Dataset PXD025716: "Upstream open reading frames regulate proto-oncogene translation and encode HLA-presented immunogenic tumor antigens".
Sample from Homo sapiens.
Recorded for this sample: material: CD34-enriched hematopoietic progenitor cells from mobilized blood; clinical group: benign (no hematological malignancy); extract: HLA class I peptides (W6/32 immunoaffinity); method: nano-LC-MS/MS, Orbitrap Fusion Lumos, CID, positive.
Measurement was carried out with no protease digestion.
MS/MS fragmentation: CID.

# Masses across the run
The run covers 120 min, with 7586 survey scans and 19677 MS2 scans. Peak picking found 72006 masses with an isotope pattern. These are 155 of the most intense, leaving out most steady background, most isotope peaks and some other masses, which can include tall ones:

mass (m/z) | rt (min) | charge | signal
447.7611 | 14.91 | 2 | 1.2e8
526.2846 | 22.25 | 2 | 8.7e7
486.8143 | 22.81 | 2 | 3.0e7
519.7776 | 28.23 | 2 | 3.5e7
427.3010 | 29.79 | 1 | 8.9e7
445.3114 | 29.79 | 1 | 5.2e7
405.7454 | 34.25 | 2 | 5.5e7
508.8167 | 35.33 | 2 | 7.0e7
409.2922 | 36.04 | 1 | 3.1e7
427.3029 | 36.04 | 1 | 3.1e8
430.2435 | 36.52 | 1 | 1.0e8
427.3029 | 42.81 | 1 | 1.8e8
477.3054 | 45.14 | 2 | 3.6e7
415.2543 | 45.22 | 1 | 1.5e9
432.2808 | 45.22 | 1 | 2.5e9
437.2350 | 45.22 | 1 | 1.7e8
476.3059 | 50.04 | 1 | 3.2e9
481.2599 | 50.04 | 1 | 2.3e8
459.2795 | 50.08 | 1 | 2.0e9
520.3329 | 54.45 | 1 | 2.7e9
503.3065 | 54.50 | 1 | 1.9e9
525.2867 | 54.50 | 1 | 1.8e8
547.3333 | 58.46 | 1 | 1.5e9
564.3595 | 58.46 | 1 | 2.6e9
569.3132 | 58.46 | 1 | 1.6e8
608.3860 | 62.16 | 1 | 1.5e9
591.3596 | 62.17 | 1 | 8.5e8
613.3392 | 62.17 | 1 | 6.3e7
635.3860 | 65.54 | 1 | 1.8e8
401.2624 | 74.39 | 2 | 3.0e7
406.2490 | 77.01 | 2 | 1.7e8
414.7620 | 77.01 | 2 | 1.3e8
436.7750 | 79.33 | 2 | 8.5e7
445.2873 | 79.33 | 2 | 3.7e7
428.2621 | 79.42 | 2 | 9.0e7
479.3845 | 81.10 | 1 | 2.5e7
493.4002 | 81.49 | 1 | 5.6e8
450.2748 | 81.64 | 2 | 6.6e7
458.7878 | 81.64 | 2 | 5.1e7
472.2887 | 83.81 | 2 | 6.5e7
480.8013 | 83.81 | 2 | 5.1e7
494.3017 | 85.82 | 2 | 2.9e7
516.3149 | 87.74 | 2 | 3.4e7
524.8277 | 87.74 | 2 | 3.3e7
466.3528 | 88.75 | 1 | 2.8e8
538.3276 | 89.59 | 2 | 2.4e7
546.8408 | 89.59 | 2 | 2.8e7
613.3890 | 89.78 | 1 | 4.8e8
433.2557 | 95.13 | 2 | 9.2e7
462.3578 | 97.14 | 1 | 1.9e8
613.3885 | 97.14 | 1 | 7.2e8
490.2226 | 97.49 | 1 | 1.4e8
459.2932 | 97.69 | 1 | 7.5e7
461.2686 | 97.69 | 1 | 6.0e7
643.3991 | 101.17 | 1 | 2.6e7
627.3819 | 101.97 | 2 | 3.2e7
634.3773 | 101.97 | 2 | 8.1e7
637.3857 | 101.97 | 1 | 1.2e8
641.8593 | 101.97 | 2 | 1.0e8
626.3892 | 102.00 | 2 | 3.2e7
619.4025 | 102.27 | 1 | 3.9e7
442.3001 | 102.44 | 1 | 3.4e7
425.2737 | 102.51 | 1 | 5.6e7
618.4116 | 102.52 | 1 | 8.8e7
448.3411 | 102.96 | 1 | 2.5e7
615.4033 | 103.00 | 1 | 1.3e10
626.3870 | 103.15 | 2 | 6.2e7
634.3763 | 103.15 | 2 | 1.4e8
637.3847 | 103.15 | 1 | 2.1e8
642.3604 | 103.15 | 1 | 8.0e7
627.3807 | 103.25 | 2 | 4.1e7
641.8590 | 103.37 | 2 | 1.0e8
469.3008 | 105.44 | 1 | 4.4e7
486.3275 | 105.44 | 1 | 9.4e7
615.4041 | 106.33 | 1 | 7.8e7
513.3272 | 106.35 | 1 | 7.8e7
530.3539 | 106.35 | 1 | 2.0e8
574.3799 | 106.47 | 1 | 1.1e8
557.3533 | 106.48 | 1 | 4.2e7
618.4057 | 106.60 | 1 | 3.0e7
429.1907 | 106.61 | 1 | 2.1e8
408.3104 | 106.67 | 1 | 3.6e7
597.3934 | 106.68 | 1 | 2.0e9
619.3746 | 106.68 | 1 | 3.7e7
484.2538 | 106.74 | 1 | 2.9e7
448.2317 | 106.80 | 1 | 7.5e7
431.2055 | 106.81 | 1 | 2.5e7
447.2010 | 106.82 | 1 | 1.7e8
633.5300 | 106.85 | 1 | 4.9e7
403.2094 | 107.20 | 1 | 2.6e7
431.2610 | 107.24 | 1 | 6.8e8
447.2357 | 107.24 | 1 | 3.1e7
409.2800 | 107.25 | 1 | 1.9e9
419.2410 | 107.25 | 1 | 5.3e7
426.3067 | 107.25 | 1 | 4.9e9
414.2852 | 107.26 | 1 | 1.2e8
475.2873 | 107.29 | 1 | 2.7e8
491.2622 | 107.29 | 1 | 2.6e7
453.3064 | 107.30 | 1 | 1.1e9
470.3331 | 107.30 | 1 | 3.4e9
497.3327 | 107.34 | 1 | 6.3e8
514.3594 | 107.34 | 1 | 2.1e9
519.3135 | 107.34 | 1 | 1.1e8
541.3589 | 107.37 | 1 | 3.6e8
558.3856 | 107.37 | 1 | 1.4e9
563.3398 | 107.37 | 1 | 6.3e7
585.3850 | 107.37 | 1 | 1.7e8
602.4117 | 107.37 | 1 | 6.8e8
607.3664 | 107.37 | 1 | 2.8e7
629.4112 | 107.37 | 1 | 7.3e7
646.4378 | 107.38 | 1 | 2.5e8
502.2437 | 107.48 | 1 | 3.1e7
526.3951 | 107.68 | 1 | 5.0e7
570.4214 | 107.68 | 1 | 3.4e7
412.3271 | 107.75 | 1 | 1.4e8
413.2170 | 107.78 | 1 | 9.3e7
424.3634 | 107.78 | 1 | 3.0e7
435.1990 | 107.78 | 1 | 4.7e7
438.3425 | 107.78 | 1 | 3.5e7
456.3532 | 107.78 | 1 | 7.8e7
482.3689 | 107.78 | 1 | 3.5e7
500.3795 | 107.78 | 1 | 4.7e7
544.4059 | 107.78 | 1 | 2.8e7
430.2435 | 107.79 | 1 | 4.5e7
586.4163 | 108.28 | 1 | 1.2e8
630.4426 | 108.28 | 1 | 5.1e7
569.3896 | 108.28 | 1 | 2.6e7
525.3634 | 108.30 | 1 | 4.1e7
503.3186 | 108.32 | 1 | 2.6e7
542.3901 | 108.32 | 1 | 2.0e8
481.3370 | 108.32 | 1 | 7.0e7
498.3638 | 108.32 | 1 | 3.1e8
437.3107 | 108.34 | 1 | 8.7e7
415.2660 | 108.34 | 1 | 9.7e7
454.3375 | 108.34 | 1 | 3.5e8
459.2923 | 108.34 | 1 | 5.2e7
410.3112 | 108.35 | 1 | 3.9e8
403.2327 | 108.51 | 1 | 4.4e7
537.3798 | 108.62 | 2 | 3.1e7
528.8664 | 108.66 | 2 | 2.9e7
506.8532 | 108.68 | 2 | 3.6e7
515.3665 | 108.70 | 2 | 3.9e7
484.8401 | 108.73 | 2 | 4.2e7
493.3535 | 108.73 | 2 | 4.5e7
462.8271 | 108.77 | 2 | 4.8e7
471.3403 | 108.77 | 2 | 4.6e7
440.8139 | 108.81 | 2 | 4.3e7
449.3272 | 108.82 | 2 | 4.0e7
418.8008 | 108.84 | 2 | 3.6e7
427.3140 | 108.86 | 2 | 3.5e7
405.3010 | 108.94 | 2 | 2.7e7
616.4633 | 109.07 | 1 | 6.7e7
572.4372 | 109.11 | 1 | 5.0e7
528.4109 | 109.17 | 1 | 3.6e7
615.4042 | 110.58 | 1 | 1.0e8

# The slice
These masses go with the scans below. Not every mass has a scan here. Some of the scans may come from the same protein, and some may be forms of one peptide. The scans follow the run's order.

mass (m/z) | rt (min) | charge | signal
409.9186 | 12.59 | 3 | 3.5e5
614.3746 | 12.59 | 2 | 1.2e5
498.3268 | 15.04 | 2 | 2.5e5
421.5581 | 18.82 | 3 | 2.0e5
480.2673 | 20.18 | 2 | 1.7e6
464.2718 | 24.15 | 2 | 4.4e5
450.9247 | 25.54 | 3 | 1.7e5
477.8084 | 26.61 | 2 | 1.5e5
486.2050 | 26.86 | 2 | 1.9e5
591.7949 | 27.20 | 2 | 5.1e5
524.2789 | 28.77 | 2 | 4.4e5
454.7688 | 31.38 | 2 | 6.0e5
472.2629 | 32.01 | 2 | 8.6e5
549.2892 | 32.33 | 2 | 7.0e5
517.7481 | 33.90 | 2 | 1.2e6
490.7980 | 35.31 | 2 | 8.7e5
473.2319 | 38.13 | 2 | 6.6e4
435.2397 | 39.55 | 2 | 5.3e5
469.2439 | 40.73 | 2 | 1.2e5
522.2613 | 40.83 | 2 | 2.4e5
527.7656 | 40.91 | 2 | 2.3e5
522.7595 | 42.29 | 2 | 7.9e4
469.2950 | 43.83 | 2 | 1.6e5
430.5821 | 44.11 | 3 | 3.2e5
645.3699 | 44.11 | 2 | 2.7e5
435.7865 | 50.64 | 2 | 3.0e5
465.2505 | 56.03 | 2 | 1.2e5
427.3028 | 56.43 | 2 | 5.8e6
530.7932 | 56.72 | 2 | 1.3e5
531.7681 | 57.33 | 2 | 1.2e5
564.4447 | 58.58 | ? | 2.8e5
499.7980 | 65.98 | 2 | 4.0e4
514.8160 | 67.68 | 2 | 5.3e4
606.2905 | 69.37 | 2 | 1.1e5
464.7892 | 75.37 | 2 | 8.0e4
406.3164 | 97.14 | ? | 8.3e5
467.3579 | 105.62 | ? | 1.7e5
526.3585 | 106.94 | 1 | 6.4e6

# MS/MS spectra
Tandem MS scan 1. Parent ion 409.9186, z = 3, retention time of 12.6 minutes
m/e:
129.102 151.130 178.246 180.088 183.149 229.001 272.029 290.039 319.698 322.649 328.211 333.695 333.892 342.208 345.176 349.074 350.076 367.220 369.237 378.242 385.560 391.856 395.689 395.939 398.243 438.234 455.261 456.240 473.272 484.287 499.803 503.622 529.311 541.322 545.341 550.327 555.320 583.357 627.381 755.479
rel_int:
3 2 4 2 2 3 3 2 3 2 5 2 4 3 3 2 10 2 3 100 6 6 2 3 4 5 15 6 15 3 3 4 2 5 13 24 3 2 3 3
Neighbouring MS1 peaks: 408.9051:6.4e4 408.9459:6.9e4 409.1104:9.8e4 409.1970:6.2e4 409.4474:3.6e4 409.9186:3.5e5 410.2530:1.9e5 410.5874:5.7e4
Assigned peaks:
y6 2+ 378.242
y9 2+ 550.327
b4 473.272
b4-H2O 455.261
y4 545.341
b4-NH3 456.240
b9 2+ 541.322
y6 755.479
y1-H2O 129.102
b6 2+ 342.208
y8 2+ 499.803
y6-H2O 2+ 369.237
TKD internal 345.176
b6-NH3 2+ 333.695
y9 3+ 367.220
Proposed peptide: KTKDPIIREK
Assignment confidence: 0.99
Source protein: Armadillo repeat-containing X-linked protein 1 (ARMCX1, Q9P291)

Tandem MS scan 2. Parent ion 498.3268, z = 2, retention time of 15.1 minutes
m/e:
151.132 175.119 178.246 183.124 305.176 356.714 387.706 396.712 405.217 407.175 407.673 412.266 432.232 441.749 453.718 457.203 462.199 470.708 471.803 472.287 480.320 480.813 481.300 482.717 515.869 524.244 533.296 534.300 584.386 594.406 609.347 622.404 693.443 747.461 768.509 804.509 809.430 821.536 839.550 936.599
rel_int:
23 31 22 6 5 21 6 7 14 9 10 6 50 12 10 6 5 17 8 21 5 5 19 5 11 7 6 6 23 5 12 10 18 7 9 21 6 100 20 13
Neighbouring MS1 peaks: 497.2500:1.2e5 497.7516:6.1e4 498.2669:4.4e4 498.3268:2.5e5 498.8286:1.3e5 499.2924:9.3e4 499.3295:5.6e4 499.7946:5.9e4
Assigned peaks:
b8 821.536
y1 175.119
y5 584.386
b8-NH3 804.509
y8 839.550
b7 693.443
b6 622.404
y7 768.509
b4 412.266
a6 594.406
Proposed peptide: RAAIPIAKR
Assignment confidence: 0.99
Source protein: Kelch-like protein 24 (KLHL24, Q6TFL4)

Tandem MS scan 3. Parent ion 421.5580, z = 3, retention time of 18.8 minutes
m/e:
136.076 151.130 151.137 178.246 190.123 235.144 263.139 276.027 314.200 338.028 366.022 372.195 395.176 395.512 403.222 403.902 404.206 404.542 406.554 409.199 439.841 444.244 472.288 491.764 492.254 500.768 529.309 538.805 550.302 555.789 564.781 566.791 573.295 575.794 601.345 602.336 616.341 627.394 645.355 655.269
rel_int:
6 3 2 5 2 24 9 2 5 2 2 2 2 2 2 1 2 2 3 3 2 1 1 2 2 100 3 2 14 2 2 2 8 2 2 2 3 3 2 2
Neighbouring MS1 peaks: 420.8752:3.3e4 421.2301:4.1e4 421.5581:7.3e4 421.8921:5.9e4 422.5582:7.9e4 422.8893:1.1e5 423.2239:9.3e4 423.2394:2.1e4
Assigned peaks:
y9 2+ 500.768
a2 235.144
y10 2+ 550.302
b2 263.139
b10 2+ 573.295
imm Y 136.076
y9-NH3 2+ 492.254
b10-NH3 2+ 564.781
y9-H2O 2+ 491.764
y6 601.345
Proposed peptide: YVNERNARAAV
Assignment confidence: 0.90
Source protein: Heterogeneous nuclear ribonucleoproteins C1/C2 (HNRNPC, P07910)

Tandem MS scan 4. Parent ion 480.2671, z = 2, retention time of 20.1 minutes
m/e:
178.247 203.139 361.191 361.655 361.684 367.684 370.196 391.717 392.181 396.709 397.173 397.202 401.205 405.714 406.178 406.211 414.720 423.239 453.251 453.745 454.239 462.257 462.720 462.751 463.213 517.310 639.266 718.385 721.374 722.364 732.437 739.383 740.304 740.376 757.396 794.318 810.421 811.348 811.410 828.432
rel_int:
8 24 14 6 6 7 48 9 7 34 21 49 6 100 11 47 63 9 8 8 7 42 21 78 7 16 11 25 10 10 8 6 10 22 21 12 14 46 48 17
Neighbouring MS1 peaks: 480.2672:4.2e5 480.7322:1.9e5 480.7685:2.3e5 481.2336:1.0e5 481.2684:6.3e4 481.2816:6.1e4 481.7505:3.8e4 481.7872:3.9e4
Assigned peaks:
b8-H2O 2+ 405.714
b8 2+ 414.720
b7-H2O 2+ 370.196
b8-NH3 811.410
b8-NH3 2+ 406.211
y7 718.385
y2 203.139
b7-NH3 740.376
b7 757.396
b8 828.432
b8-H2O 810.421
b7-H2O 739.383
Proposed peptide: QIRTNGSAL
Assignment confidence: 0.90
Source protein: Protein flightless-1 homolog (FLII, Q13045)

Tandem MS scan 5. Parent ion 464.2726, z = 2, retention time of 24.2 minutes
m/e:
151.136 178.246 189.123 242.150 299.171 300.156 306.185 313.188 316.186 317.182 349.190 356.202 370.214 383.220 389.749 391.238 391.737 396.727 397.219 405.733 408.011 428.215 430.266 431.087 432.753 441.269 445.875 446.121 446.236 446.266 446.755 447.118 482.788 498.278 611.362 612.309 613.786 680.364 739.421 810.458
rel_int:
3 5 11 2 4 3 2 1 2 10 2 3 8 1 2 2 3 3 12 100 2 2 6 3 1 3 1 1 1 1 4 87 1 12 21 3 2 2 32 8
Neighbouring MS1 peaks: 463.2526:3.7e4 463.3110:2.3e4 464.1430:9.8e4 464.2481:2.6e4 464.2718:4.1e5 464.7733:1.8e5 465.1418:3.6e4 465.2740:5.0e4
Assigned peaks:
b8 2+ 405.733
b7 739.421
b6 611.362
b8-NH3 2+ 397.219
b5 498.278
y2 189.123
y3 317.182
b8 810.458
b7 2+ 370.214
y4 430.266
y3-H2O 299.171
y3-NH3 300.156
b8-H2O 2+ 396.727
b3 356.202
b6 2+ 306.185
LQ internal 242.150
ALQ internal 313.188
Proposed peptide: RAQAALQAV
Assignment confidence: 0.99
Source protein: Polypyrimidine tract-binding protein 1 (PTBP1, P26599) (or a close relative)

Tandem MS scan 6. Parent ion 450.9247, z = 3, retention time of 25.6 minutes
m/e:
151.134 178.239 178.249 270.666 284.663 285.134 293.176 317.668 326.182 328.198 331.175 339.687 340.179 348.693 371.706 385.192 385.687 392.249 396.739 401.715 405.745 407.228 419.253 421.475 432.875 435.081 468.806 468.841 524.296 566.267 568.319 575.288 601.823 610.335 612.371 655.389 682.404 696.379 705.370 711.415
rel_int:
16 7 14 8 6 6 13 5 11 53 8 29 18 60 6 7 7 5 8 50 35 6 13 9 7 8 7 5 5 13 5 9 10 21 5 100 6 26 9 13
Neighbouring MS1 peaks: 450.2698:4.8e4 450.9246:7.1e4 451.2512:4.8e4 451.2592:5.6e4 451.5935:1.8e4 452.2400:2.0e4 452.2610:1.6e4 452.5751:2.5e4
Assigned peaks:
y6 655.389
b6 2+ 348.693
y6 2+ 328.198
b6-H2O 2+ 339.687
b6 696.379
b11 2+ 610.335
b6-NH3 2+ 340.179
b11-NH3 2+ 601.823
b5 2+ 284.663
b5 568.319
PQRAA internal 524.296
Proposed peptide: SPRNLQPQRAAL
Assignment confidence: 0.90
Source protein: WD repeat- and FYVE domain-containing protein 4 (WDFY4, Q6ZS81)

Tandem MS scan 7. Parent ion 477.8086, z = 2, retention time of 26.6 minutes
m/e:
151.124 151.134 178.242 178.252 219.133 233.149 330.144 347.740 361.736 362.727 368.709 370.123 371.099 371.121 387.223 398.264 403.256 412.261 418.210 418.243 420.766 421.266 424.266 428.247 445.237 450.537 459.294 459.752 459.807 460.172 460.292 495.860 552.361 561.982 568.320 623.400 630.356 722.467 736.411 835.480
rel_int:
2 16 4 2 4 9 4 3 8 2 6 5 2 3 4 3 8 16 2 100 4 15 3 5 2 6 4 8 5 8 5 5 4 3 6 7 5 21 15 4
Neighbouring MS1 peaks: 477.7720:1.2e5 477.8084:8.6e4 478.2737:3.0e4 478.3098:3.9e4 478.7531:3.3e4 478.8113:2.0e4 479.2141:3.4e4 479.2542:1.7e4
Assigned peaks:
b7 722.467
b8 2+ 412.261
y2 233.149
y4 403.256
b7 2+ 361.736
b6 623.400
b5 552.361
b4 424.266
Proposed peptide: GPLRKAVTL
Assignment confidence: 0.99
Source protein: Interferon-induced protein with tetratricopeptide repeats 5 (IFIT5, Q13325)

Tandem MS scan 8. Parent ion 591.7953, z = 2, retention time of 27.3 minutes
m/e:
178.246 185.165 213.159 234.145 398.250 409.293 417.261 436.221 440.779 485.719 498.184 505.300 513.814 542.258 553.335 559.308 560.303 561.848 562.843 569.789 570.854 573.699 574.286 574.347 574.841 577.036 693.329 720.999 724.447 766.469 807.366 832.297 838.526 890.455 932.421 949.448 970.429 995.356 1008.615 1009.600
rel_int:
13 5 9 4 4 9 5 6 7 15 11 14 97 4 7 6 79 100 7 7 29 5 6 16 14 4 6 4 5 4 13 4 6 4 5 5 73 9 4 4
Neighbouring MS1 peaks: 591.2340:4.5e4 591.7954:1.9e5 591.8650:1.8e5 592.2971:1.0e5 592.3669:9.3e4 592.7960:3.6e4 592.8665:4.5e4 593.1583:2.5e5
Assigned peaks:
y8 970.429
y8 2+ 485.719
y7 807.366
b2 213.159
y4 436.221
y6 693.329
b8-NH3 932.421
b8 949.448
a2 185.165
y2 234.145
y9 2+ 542.258
Proposed peptide: VIYNEQMASK
Assignment confidence: 0.99
Source protein: Thiol S-methyltransferase TMT1A (TMT1A, Q9H8H3)

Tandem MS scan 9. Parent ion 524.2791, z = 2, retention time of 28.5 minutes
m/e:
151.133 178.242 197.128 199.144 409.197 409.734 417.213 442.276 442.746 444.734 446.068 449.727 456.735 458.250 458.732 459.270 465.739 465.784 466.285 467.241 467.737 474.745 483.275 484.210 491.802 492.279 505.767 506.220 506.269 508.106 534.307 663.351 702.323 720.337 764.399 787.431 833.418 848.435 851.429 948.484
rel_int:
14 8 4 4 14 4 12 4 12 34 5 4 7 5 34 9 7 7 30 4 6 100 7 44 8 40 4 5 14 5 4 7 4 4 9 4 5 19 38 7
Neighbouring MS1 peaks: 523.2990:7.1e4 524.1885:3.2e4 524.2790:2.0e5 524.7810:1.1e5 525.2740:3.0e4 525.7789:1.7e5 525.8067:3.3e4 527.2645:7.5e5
Assigned peaks:
y8 2+ 474.745
p-CH4SO 2+ 492.279
y7 851.429
b8 2+ 458.732
b7 2+ 409.197
y8-CH4SO 2+ 442.746
y7-H2O 2+ 417.213
y6 764.399
y8 948.484
y5 663.351
y8-H2O 2+ 465.739
y7-H2O 833.418
b2 197.128
b8-H2O 2+ 449.727
y4 534.307
y7-CH4SO 787.431
Proposed peptide: VPSTERM[Oxidation]VL
Assignment confidence: 0.99
Source protein: Nucleolar transcription factor 1 (UBTF, P17480)

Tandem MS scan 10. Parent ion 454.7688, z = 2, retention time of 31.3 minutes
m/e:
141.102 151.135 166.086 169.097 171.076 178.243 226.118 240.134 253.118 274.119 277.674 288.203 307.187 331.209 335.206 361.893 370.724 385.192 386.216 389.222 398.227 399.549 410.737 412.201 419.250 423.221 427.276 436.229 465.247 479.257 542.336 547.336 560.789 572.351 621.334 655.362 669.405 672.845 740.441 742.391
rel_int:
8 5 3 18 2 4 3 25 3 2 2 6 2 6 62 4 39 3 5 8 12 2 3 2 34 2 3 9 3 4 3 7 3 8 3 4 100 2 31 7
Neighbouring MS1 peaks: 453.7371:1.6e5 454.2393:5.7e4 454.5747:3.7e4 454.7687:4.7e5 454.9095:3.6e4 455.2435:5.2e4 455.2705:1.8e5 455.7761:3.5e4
Assigned peaks:
y6 669.405
y6 2+ 335.206
y7 2+ 370.724
y8 2+ 419.250
y7 740.441
b3 240.134
b2 169.097
y5 572.351
a2 141.102
b8 2+ 389.222
y2 288.203
PQ internal 226.118
y8-NH3 2+ 410.737
b7 621.334
b5 465.247
Proposed peptide: APAPQGVRL
Assignment confidence: 0.85
Other candidates: APAPGQRVL 0.10
Source protein: Proline/serine-rich coiled-coil protein 1 (PSRC1, Q6PGN9)

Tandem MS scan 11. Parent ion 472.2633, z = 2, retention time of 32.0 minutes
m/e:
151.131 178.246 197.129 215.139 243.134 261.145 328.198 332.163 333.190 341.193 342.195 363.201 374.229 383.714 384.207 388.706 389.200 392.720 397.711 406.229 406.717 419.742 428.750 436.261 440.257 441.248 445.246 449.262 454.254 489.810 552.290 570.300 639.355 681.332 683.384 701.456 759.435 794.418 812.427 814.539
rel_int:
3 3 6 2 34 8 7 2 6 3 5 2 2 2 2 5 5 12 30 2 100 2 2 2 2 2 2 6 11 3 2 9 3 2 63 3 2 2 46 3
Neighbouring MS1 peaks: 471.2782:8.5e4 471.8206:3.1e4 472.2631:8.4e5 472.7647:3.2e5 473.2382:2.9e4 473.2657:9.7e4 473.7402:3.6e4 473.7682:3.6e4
Assigned peaks:
b7 2+ 406.717
b6 683.384
b7 812.427
y2-H2O 243.134
b7-H2O 2+ 397.711
b5 570.300
y2 261.145
TL-H2O internal 197.129
b6-H2O 2+ 333.190
b6 2+ 342.195
b3 341.193
y3 374.229
b5-H2O 552.290
TL internal 215.139
y6 759.435
b7-H2O 794.418
y7-H2O 2+ 419.742
y7 2+ 428.750
Proposed peptide: SPRQTLEL
Assignment confidence: 0.99
Source protein: WD repeat- and FYVE domain-containing protein 4 (WDFY4, Q6ZS81)

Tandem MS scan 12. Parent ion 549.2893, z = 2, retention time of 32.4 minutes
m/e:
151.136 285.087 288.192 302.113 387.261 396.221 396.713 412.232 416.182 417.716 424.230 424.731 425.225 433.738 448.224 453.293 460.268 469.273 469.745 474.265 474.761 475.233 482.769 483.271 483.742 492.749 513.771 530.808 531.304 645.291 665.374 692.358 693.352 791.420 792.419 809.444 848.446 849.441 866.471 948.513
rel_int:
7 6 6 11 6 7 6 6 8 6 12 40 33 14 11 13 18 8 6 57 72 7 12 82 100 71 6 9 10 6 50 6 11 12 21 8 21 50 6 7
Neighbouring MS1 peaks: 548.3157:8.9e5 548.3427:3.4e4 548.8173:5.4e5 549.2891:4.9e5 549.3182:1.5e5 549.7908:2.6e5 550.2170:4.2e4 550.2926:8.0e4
Assigned peaks:
b8 2+ 483.742
b6 665.374
b4 453.293
b8-NH3 2+ 475.233
y8 2+ 513.771
b7-NH3 2+ 417.716
y5 645.291
Proposed peptide: APRKPDWDL
Assignment confidence: 0.99
Source protein: Coiled-coil domain-containing protein 12 (CCDC12, Q8WUD4)

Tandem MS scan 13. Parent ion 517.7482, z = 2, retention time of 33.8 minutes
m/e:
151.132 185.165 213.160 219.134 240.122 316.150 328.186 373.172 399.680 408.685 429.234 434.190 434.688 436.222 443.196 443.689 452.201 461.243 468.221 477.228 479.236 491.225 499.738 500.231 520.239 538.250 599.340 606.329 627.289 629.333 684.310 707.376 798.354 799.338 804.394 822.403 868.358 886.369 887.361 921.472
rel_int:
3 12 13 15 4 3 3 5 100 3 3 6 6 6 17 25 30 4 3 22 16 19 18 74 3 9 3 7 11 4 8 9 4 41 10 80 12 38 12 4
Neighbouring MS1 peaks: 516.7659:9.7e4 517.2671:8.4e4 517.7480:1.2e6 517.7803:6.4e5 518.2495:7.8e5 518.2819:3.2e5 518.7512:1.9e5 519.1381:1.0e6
Assigned peaks:
b7-H2O 2+ 399.680
b7-NH3 799.338
b8-NH3 886.369
b8 2+ 452.201
b8-NH3 2+ 443.689
b8-H2O 2+ 443.196
b4-H2O 479.236
y2 219.134
b5-NH3 627.289
y5 538.250
b6-NH3 684.310
y4-H2O 373.172
b4-H2O 2+ 240.122
b7-H2O 798.354
y5-H2O 520.239
b7 2+ 408.685
y3-H2O 316.150
Proposed peptide: QPRDFGDSL
Assignment confidence: 0.90
Source protein: Intermembrane lipid transfer protein VPS13C (VPS13C, Q709C8)
Probably co-isolated: IVDTGIGMTK, 2+, precursor 517.78. Ions: b2 213.160, b3 328.186, b4 429.234, y4 436.222, b6 599.340, y6 606.329, y7 707.376, y8 822.403, y9 921.472

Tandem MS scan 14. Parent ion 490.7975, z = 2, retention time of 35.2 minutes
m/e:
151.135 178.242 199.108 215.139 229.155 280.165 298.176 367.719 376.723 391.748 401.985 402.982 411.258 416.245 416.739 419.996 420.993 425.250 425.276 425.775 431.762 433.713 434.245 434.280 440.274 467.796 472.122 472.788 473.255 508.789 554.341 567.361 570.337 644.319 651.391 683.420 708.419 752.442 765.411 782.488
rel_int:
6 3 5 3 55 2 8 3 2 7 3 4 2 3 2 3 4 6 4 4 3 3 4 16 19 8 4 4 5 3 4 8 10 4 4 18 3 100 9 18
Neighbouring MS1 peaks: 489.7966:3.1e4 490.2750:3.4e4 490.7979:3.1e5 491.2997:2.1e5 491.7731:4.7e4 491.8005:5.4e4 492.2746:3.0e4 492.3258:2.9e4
Assigned peaks:
b7 752.442
y2 229.155
y8 2+ 440.274
y6 683.420
y7 782.488
y5 570.337
b3 298.176
b5 567.361
y7 2+ 391.748
b8 2+ 425.250
b2 199.108
PVLRGQ internal 651.391
y8-NH3 2+ 431.762
b7-H2O 2+ 367.719
b8-H2O 2+ 416.245
b4 411.258
b7 2+ 376.723
b8-NH3 2+ 416.739
b3-H2O 280.165
Proposed peptide: TPVLRGQPI
Assignment confidence: 0.99
Source protein: Polypyrimidine tract-binding protein 1 (PTBP1, P26599)

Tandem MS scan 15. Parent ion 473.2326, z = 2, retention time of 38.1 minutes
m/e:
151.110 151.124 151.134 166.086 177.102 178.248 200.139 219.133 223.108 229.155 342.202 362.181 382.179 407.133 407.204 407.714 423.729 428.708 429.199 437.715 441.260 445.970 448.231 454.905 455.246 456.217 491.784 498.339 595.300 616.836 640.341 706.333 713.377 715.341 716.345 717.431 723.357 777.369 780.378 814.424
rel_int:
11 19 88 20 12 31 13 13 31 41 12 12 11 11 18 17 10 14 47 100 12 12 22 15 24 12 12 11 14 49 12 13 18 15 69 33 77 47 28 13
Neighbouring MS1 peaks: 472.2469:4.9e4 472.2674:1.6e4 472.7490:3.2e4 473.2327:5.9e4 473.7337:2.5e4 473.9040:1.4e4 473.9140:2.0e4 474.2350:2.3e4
Assigned peaks:
y8 2+ 437.715
b7 723.357
y7 777.369
y8-NH3 2+ 429.199
y2 223.108
b8 780.378
b5 448.231
y1 166.086
b6 595.300
y6 706.333
b7 2+ 362.181
b8-NH3 2+ 382.179
Proposed peptide: APAAHFQGF
Assignment confidence: 0.99
Source protein: Inositol polyphosphate 4-phosphatase type II (INPP4B, O15327)

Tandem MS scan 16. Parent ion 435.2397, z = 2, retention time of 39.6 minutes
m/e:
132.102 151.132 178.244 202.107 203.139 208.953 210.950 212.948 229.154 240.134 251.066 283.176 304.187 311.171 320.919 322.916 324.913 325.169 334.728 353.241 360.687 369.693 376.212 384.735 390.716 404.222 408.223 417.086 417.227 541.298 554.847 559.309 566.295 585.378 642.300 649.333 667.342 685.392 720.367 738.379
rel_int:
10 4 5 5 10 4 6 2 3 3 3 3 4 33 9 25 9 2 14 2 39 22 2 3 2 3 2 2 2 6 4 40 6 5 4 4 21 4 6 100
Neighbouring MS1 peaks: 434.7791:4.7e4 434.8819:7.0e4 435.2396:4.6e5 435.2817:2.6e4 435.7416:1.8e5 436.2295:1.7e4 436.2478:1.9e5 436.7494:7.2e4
Assigned peaks:
b9 738.379
y6 559.309
b4 311.171
b8 667.342
y2 203.139
y1 132.102
b7 566.295
b9-H2O 720.367
y6-H2O 541.298
y3 304.187
b8-H2O 649.333
b3 240.134
a4 283.176
b5 408.223
Proposed peptide: APAAPSATAL
Assignment confidence: 0.99
Source protein: SH2 domain-containing protein 3C (SH2D3C, Q8N5H7)

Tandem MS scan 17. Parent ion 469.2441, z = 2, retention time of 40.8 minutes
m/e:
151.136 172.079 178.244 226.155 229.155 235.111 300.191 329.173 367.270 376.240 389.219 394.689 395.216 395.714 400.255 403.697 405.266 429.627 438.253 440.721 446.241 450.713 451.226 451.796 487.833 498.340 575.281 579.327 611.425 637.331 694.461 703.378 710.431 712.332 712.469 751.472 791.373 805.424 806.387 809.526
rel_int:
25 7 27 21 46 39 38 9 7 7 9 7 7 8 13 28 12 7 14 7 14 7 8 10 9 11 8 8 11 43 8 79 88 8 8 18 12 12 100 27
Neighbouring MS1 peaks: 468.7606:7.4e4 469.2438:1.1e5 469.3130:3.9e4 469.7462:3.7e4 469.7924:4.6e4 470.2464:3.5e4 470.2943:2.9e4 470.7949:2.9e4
Assigned peaks:
b8 806.387
b7 703.378
y2 235.111
b8 2+ 403.697
b2 226.155
y8-H2O 791.373
b3 389.219
y7 712.332
PYSGGL internal 575.281
b8-H2O 2+ 394.689
Proposed peptide: KPYSGGLCL
Assignment confidence: 0.95
Source protein: Protein FAM53C (FAM53C, Q9NYF3)

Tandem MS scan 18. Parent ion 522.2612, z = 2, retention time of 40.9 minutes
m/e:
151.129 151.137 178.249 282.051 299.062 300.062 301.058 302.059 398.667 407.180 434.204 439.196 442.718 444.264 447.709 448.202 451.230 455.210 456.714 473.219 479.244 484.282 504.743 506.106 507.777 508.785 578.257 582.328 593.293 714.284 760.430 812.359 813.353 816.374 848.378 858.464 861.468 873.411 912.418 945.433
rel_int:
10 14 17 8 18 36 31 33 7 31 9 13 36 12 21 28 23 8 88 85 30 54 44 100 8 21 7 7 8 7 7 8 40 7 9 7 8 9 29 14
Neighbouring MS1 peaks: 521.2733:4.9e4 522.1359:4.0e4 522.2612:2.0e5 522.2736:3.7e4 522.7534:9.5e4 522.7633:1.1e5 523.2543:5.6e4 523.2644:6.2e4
Assigned peaks:
b8 2+ 456.714
b7 813.353
b7 2+ 407.180
b8 912.418
b8-NH3 2+ 448.202
DHVV internal 451.230
b8-H2O 2+ 447.709
b7-NH3 2+ 398.667
b6 714.284
y5 582.328
Proposed peptide: SPNYDHVVL
Assignment confidence: 0.99
Source protein: Eukaryotic translation initiation factor 3 subunit I (EIF3I, Q13347)
Probably co-isolated: VPDEHFSTL, 2+, precursor 522.75. Ions: b5 578.257, b7 812.359, y7 848.378, y8 945.433

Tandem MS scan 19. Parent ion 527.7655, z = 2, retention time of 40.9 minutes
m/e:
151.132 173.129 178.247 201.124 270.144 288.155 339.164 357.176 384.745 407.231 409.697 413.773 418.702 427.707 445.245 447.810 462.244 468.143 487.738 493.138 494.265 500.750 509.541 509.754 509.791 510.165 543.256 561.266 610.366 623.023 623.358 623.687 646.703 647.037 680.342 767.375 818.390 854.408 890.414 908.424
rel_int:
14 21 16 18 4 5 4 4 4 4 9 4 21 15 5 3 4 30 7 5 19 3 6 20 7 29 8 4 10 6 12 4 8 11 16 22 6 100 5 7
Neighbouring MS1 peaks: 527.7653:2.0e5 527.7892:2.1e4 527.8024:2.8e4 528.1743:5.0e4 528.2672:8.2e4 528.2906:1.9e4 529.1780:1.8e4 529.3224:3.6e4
Assigned peaks:
y7 854.408
y6 767.375
a2 173.129
y7-H2O 2+ 418.702
b2 201.124
y7 2+ 427.707
b3 288.155
b3-H2O 270.144
y3 407.231
Proposed peptide: SLSECKIQF
Assignment confidence: 0.90
Source protein: Olfactory receptor 5H1 (OR5H1, A6NKK0) (or a close relative)

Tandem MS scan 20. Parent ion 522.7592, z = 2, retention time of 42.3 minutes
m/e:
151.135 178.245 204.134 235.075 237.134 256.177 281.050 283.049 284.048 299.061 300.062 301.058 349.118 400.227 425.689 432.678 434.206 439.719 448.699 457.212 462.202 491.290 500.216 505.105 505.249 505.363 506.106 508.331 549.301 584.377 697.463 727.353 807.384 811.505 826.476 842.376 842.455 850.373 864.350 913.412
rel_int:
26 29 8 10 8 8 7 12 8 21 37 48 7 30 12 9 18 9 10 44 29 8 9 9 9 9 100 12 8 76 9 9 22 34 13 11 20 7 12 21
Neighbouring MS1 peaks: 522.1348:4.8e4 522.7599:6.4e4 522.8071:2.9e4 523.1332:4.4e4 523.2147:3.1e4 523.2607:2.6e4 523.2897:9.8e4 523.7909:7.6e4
Assigned peaks:
b8 2+ 457.212
b8 913.412
b7 842.376
b8-NH3 2+ 448.699
b6 727.353
b2-NH3 237.134
Proposed peptide: RPDPNFDAL
Assignment confidence: 0.85
Other candidates: something else 0.15
Source protein: E3 ubiquitin-protein ligase RING1 (RING1, Q06587) (or a close relative)
Probably co-isolated: SM[Oxidation]NIPALVGK, 2+, precursor 523.29. Ions: y2 204.134, b2 235.075, b3 349.118, b4 462.202, y6 584.377, y7 697.463, y8 811.505

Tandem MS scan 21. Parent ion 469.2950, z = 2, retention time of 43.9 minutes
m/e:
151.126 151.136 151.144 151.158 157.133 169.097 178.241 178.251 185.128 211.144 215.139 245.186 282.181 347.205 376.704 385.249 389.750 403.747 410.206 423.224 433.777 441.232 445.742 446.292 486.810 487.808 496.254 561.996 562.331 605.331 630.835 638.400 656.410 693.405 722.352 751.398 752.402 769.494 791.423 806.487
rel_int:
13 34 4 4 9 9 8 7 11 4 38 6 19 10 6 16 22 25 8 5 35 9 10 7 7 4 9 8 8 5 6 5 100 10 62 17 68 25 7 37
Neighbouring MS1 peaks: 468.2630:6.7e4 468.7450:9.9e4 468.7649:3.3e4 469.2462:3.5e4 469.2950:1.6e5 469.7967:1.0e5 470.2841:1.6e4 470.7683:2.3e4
Assigned peaks:
y6 656.410
b8 806.487
y8 2+ 433.777
y7 769.494
b8 2+ 403.747
b3 282.181
y7 2+ 385.249
AL internal 185.128
b7 2+ 347.205
b7 693.405
b2 169.097
AL-CO internal 157.133
y2 245.186
y6-H2O 638.400
PL internal 211.144
Proposed peptide: APLPRSALL
Assignment confidence: 0.98
Source protein: tRNA-splicing endonuclease subunit Sen34 (TSEN34, Q9BSV6)

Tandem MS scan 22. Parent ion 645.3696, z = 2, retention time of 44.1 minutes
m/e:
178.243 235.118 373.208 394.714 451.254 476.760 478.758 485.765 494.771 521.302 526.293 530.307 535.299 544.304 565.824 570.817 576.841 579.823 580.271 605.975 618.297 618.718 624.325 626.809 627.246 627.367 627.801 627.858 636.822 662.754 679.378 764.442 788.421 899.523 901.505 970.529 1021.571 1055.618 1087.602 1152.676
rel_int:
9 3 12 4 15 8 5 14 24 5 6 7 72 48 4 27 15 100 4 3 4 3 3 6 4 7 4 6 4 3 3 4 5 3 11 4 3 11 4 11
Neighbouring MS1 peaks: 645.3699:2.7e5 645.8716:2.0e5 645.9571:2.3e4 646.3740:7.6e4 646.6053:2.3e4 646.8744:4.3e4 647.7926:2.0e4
Assigned peaks:
b11 2+ 579.823
b10-H2O 2+ 535.299
b10 2+ 544.304
b11-H2O 2+ 570.817
b9 2+ 494.771
y11 2+ 576.841
b8 2+ 451.254
b9-H2O 2+ 485.765
b3-H2O 373.208
y10 1055.618
b8 901.505
y11 1152.676
b7 788.421
b7 2+ 394.714
b10 1087.602
b9-H2O 970.529
b2 235.118
y9 899.523
Proposed peptide: HPRSPNVLSVAL
Assignment confidence: 0.99
Source protein: Hypoxia-inducible factor 1-alpha (HIF1A, Q16665)

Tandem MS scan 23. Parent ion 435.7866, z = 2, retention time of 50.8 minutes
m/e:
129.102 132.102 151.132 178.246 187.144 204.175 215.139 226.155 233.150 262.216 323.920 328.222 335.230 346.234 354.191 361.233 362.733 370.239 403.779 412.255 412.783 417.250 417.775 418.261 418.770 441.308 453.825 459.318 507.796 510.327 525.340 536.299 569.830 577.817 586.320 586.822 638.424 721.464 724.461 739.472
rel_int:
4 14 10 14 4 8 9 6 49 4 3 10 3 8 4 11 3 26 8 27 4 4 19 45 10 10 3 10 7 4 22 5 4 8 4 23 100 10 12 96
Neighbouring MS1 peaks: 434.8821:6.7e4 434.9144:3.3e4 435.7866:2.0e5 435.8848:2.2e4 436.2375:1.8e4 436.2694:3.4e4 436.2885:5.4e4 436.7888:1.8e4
Assigned peaks:
b6 638.424
b7 739.472
y2 233.150
b4 412.255
b7 2+ 370.239
b5 525.340
y1 132.102
y7-H2O 724.461
b7-H2O 2+ 361.233
b7-H2O 721.464
y3-H2O 328.222
y4 459.318
y4-H2O 441.308
y2-H2O 215.139
y3 346.234
b2 226.155
PSVLL internal 510.327
Proposed peptide: KPSVLLTL
Assignment confidence: 0.98
Source protein: Xaa-Pro dipeptidase (PEPD, P12955)

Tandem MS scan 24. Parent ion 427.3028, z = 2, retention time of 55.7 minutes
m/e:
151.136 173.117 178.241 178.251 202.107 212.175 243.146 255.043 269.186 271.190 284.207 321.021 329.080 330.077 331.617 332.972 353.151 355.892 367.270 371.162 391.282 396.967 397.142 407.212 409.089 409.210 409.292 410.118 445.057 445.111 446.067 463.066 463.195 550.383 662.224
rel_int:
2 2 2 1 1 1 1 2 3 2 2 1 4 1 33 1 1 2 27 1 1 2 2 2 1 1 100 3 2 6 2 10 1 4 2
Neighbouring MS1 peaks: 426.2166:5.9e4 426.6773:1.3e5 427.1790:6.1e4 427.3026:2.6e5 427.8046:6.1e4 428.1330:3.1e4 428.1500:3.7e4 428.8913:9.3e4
Assigned peaks: no ion series assigned
Proposed peptide: no peptide assigned

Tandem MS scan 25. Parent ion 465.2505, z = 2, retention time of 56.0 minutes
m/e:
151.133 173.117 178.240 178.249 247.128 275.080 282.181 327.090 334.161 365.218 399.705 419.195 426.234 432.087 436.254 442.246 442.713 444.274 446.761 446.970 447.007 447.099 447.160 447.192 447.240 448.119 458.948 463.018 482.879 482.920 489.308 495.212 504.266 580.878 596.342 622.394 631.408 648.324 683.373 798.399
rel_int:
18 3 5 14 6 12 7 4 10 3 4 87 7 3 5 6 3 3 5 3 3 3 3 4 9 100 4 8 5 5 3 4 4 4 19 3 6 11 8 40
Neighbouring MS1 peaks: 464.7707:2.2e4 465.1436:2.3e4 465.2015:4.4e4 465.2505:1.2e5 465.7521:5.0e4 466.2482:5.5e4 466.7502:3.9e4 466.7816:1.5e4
Assigned peaks:
b9 798.399
b7 596.342
y7 648.324
y3 334.161
y4 447.240
b8 683.373
b3 282.181
b5 426.234
y2 247.128
y5 504.266
Proposed peptide: APIGSGLSDL
Assignment confidence: 0.99
Source protein: AP-1 complex subunit beta-1 (AP1B1, Q10567)

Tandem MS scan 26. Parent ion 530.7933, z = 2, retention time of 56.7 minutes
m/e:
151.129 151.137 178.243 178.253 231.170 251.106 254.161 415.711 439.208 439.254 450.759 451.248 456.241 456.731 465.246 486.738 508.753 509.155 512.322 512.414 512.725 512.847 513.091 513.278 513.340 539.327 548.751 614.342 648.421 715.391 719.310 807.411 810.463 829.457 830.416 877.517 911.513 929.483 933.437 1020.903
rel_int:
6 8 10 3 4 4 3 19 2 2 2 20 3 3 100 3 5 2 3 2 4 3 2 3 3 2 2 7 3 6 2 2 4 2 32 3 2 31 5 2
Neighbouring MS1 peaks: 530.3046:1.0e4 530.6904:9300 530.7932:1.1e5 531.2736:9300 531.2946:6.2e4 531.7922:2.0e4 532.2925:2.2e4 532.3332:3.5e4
Assigned peaks:
b8 2+ 465.246
b7 830.416
b8 929.483
b7 2+ 415.711
b5 614.342
b6 715.391
y2 231.170
b8-NH3 2+ 456.731
b2 254.161
b8-H2O 2+ 456.241
Proposed peptide: RPFNVTDVL
Assignment confidence: 0.99
Source protein: Myeloperoxidase (MPO, P05164)

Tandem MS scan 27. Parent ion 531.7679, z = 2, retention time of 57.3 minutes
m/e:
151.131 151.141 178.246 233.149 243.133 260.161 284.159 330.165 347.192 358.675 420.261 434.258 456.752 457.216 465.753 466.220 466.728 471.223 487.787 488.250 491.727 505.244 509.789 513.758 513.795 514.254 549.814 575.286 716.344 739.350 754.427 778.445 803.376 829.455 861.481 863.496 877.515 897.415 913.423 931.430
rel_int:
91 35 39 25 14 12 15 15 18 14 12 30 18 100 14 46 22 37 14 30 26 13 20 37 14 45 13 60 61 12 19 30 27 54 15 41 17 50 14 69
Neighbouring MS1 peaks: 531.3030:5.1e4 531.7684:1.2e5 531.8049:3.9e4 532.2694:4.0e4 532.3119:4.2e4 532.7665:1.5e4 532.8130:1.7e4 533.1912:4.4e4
Assigned peaks:
b8 931.430
b6 716.344
y5 575.286
b4-NH3 471.223
b4 488.250
b7 803.376
y3 347.192
y3-NH3 330.165
b8-H2O 913.423
y2-NH3 243.133
y2 260.161
Proposed peptide: QPVYPMSQL
Assignment confidence: 0.99
Source protein: Tyrosine-protein kinase JAK1 (JAK1, P23458)
Probably co-isolated: SPVFRLETL, 2+, precursor 531.30. Ions: y2 233.149, b3 284.159, y6 778.445, b7 829.455, y7 877.515

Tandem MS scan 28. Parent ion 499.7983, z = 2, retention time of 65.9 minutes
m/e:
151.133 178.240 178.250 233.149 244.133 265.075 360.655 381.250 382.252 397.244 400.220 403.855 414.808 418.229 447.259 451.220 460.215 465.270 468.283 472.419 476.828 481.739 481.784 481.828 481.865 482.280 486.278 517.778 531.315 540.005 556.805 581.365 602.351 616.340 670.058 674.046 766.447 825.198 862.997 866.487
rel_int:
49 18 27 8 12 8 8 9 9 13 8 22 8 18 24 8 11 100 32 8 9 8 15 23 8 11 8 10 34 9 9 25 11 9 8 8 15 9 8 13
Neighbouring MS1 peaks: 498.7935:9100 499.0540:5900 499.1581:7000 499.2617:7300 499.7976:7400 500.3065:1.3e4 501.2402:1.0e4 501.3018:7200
Assigned peaks:
y5 531.315
b5 468.283
b6 581.365
y4 418.229
b8 766.447
b4 397.244
y6 602.351
PLVA internal 381.250
y4-H2O 400.220
y2 233.149
Proposed peptide: SPLVAIGQTL
Assignment confidence: 0.90
Source protein: Ribosome biogenesis protein SLX9 homolog (SLX9, Q9NSI2)

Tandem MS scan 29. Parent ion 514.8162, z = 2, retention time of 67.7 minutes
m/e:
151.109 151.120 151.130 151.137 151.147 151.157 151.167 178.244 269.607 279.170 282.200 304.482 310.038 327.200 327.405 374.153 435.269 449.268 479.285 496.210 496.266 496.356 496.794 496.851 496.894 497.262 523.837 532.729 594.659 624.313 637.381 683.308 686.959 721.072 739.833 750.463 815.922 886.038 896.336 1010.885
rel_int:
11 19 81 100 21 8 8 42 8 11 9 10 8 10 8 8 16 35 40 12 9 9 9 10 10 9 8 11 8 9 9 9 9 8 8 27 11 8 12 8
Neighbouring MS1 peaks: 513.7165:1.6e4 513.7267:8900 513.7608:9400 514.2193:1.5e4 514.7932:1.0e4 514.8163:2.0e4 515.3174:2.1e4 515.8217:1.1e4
Assigned peaks:
b8 2+ 449.268
b7 750.463
y3 435.269
y2 279.170
b3 327.200
Proposed peptide: NVLPVARFL
Assignment confidence: 0.35
Other candidates: something else 0.65
Source protein: DnaJ homolog subfamily C member 13 (DNAJC13, O75165), if the peptide is right

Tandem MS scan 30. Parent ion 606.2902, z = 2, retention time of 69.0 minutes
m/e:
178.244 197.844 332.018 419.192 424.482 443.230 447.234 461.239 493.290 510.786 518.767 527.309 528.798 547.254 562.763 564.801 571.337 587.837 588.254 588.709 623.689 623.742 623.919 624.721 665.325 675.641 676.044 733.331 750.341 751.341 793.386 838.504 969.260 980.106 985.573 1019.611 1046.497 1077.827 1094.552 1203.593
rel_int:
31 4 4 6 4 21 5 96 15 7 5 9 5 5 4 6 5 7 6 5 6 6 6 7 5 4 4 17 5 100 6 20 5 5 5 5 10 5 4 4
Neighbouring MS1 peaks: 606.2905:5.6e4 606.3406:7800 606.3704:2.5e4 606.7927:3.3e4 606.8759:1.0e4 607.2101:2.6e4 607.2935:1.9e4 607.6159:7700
Assigned peaks:
b8 751.341
y4 461.239
y4-H2O 443.230
b8-H2O 733.331
b11 1046.497
b4 419.192
y8 793.386
y6 665.325
b6 547.254
Proposed peptide: SPYAGAGFPPTF
Assignment confidence: 0.90
Source protein: Polypyrimidine tract-binding protein 1 (PTBP1, P26599)

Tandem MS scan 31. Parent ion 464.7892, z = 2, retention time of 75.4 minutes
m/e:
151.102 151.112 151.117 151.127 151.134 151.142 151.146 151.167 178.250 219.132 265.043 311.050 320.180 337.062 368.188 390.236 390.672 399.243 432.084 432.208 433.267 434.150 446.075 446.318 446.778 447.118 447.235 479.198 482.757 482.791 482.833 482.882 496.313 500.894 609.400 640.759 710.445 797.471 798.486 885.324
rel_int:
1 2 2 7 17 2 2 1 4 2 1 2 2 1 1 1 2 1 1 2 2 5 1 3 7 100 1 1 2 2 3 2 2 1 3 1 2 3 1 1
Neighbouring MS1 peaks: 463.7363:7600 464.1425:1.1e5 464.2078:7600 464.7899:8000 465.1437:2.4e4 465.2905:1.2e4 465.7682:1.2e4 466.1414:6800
Assigned peaks:
b6 609.400
b8 797.471
b7 710.445
b5 496.313
y4 433.267
y3 320.180
y2 219.132
Proposed peptide: LPATILTSL
Assignment confidence: 0.90
Source protein: eIF5-mimic protein 1 (BZW2, Q9Y6E2)

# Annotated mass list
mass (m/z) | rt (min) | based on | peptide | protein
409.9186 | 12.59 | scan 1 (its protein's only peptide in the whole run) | KTKDPIIREK | ARMCX1 (rests on one peptide)
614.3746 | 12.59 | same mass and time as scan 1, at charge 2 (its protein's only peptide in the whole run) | KTKDPIIREK | ARMCX1 (rests on one peptide)
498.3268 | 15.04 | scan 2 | RAAIPIAKR | KLHL24
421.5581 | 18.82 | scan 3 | YVNERNARAAV | HNRNPC
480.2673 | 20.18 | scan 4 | QIRTNGSAL | FLII
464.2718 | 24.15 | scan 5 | RAQAALQAV | PTBP1 (or a close relative)
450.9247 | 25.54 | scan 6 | SPRNLQPQRAAL | WDFY4
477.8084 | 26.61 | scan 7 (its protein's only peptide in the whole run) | GPLRKAVTL | IFIT5 (rests on one peptide)
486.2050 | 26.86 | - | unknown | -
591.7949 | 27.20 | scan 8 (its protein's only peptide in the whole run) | VIYNEQMASK | TMT1A (rests on one peptide)
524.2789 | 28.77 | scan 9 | VPSTERM[Oxidation]VL | UBTF
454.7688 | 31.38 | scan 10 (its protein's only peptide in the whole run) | APAPQGVRL | PSRC1 (rests on one peptide)
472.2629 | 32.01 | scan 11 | SPRQTLEL | WDFY4
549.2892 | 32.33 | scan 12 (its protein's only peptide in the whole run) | APRKPDWDL | CCDC12 (rests on one peptide)
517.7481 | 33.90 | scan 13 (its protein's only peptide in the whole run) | QPRDFGDSL | VPS13C (rests on one peptide)
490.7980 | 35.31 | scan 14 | TPVLRGQPI | PTBP1
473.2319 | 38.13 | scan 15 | APAAHFQGF | INPP4B
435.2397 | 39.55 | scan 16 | APAAPSATAL | SH2D3C
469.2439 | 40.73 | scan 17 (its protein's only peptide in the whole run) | KPYSGGLCL | FAM53C (rests on one peptide)
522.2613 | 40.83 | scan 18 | SPNYDHVVL | EIF3I
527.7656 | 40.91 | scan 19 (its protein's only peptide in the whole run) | SLSECKIQF | OR5H1 (or a close relative) (rests on one peptide)
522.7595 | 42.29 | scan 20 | RPDPNFDAL | RING1 (or a close relative)
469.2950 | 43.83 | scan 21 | APLPRSALL | TSEN34
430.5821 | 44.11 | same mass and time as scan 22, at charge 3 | HPRSPNVLSVAL | HIF1A
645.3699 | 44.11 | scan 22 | HPRSPNVLSVAL | HIF1A
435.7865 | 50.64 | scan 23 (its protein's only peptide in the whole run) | KPSVLLTL | PEPD (rests on one peptide)
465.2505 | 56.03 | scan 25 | APIGSGLSDL | AP1B1
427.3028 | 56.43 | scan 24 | unknown | -
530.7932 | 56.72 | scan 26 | RPFNVTDVL | MPO
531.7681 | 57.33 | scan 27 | QPVYPMSQL | JAK1
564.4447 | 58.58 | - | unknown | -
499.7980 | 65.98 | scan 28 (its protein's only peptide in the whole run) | SPLVAIGQTL | SLX9 (rests on one peptide)
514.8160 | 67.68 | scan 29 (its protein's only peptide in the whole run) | NVLPVARFL (only a guess) | DNAJC13, if the peptide is right (rests on one peptide)
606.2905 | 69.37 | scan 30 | SPYAGAGFPPTF | PTBP1
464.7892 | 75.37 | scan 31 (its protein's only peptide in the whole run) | LPATILTSL | BZW2 (rests on one peptide)
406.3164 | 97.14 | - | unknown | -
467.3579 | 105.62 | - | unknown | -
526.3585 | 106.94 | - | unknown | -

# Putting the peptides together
- Scans 5, 14 and 30: 3 peptides of Polypyrimidine tract-binding protein 1 (PTBP1, P26599). These scans cover residues 118-126, 146-154 and 306-317 of its 557 residues. 1 of the peptides could also come from a close relative.
- Scans 6 and 11: 2 peptides of WD repeat- and FYVE domain-containing protein 4 (WDFY4, Q6ZS81). These scans cover residues 673-680 and 1007-1018 of its 3184 residues.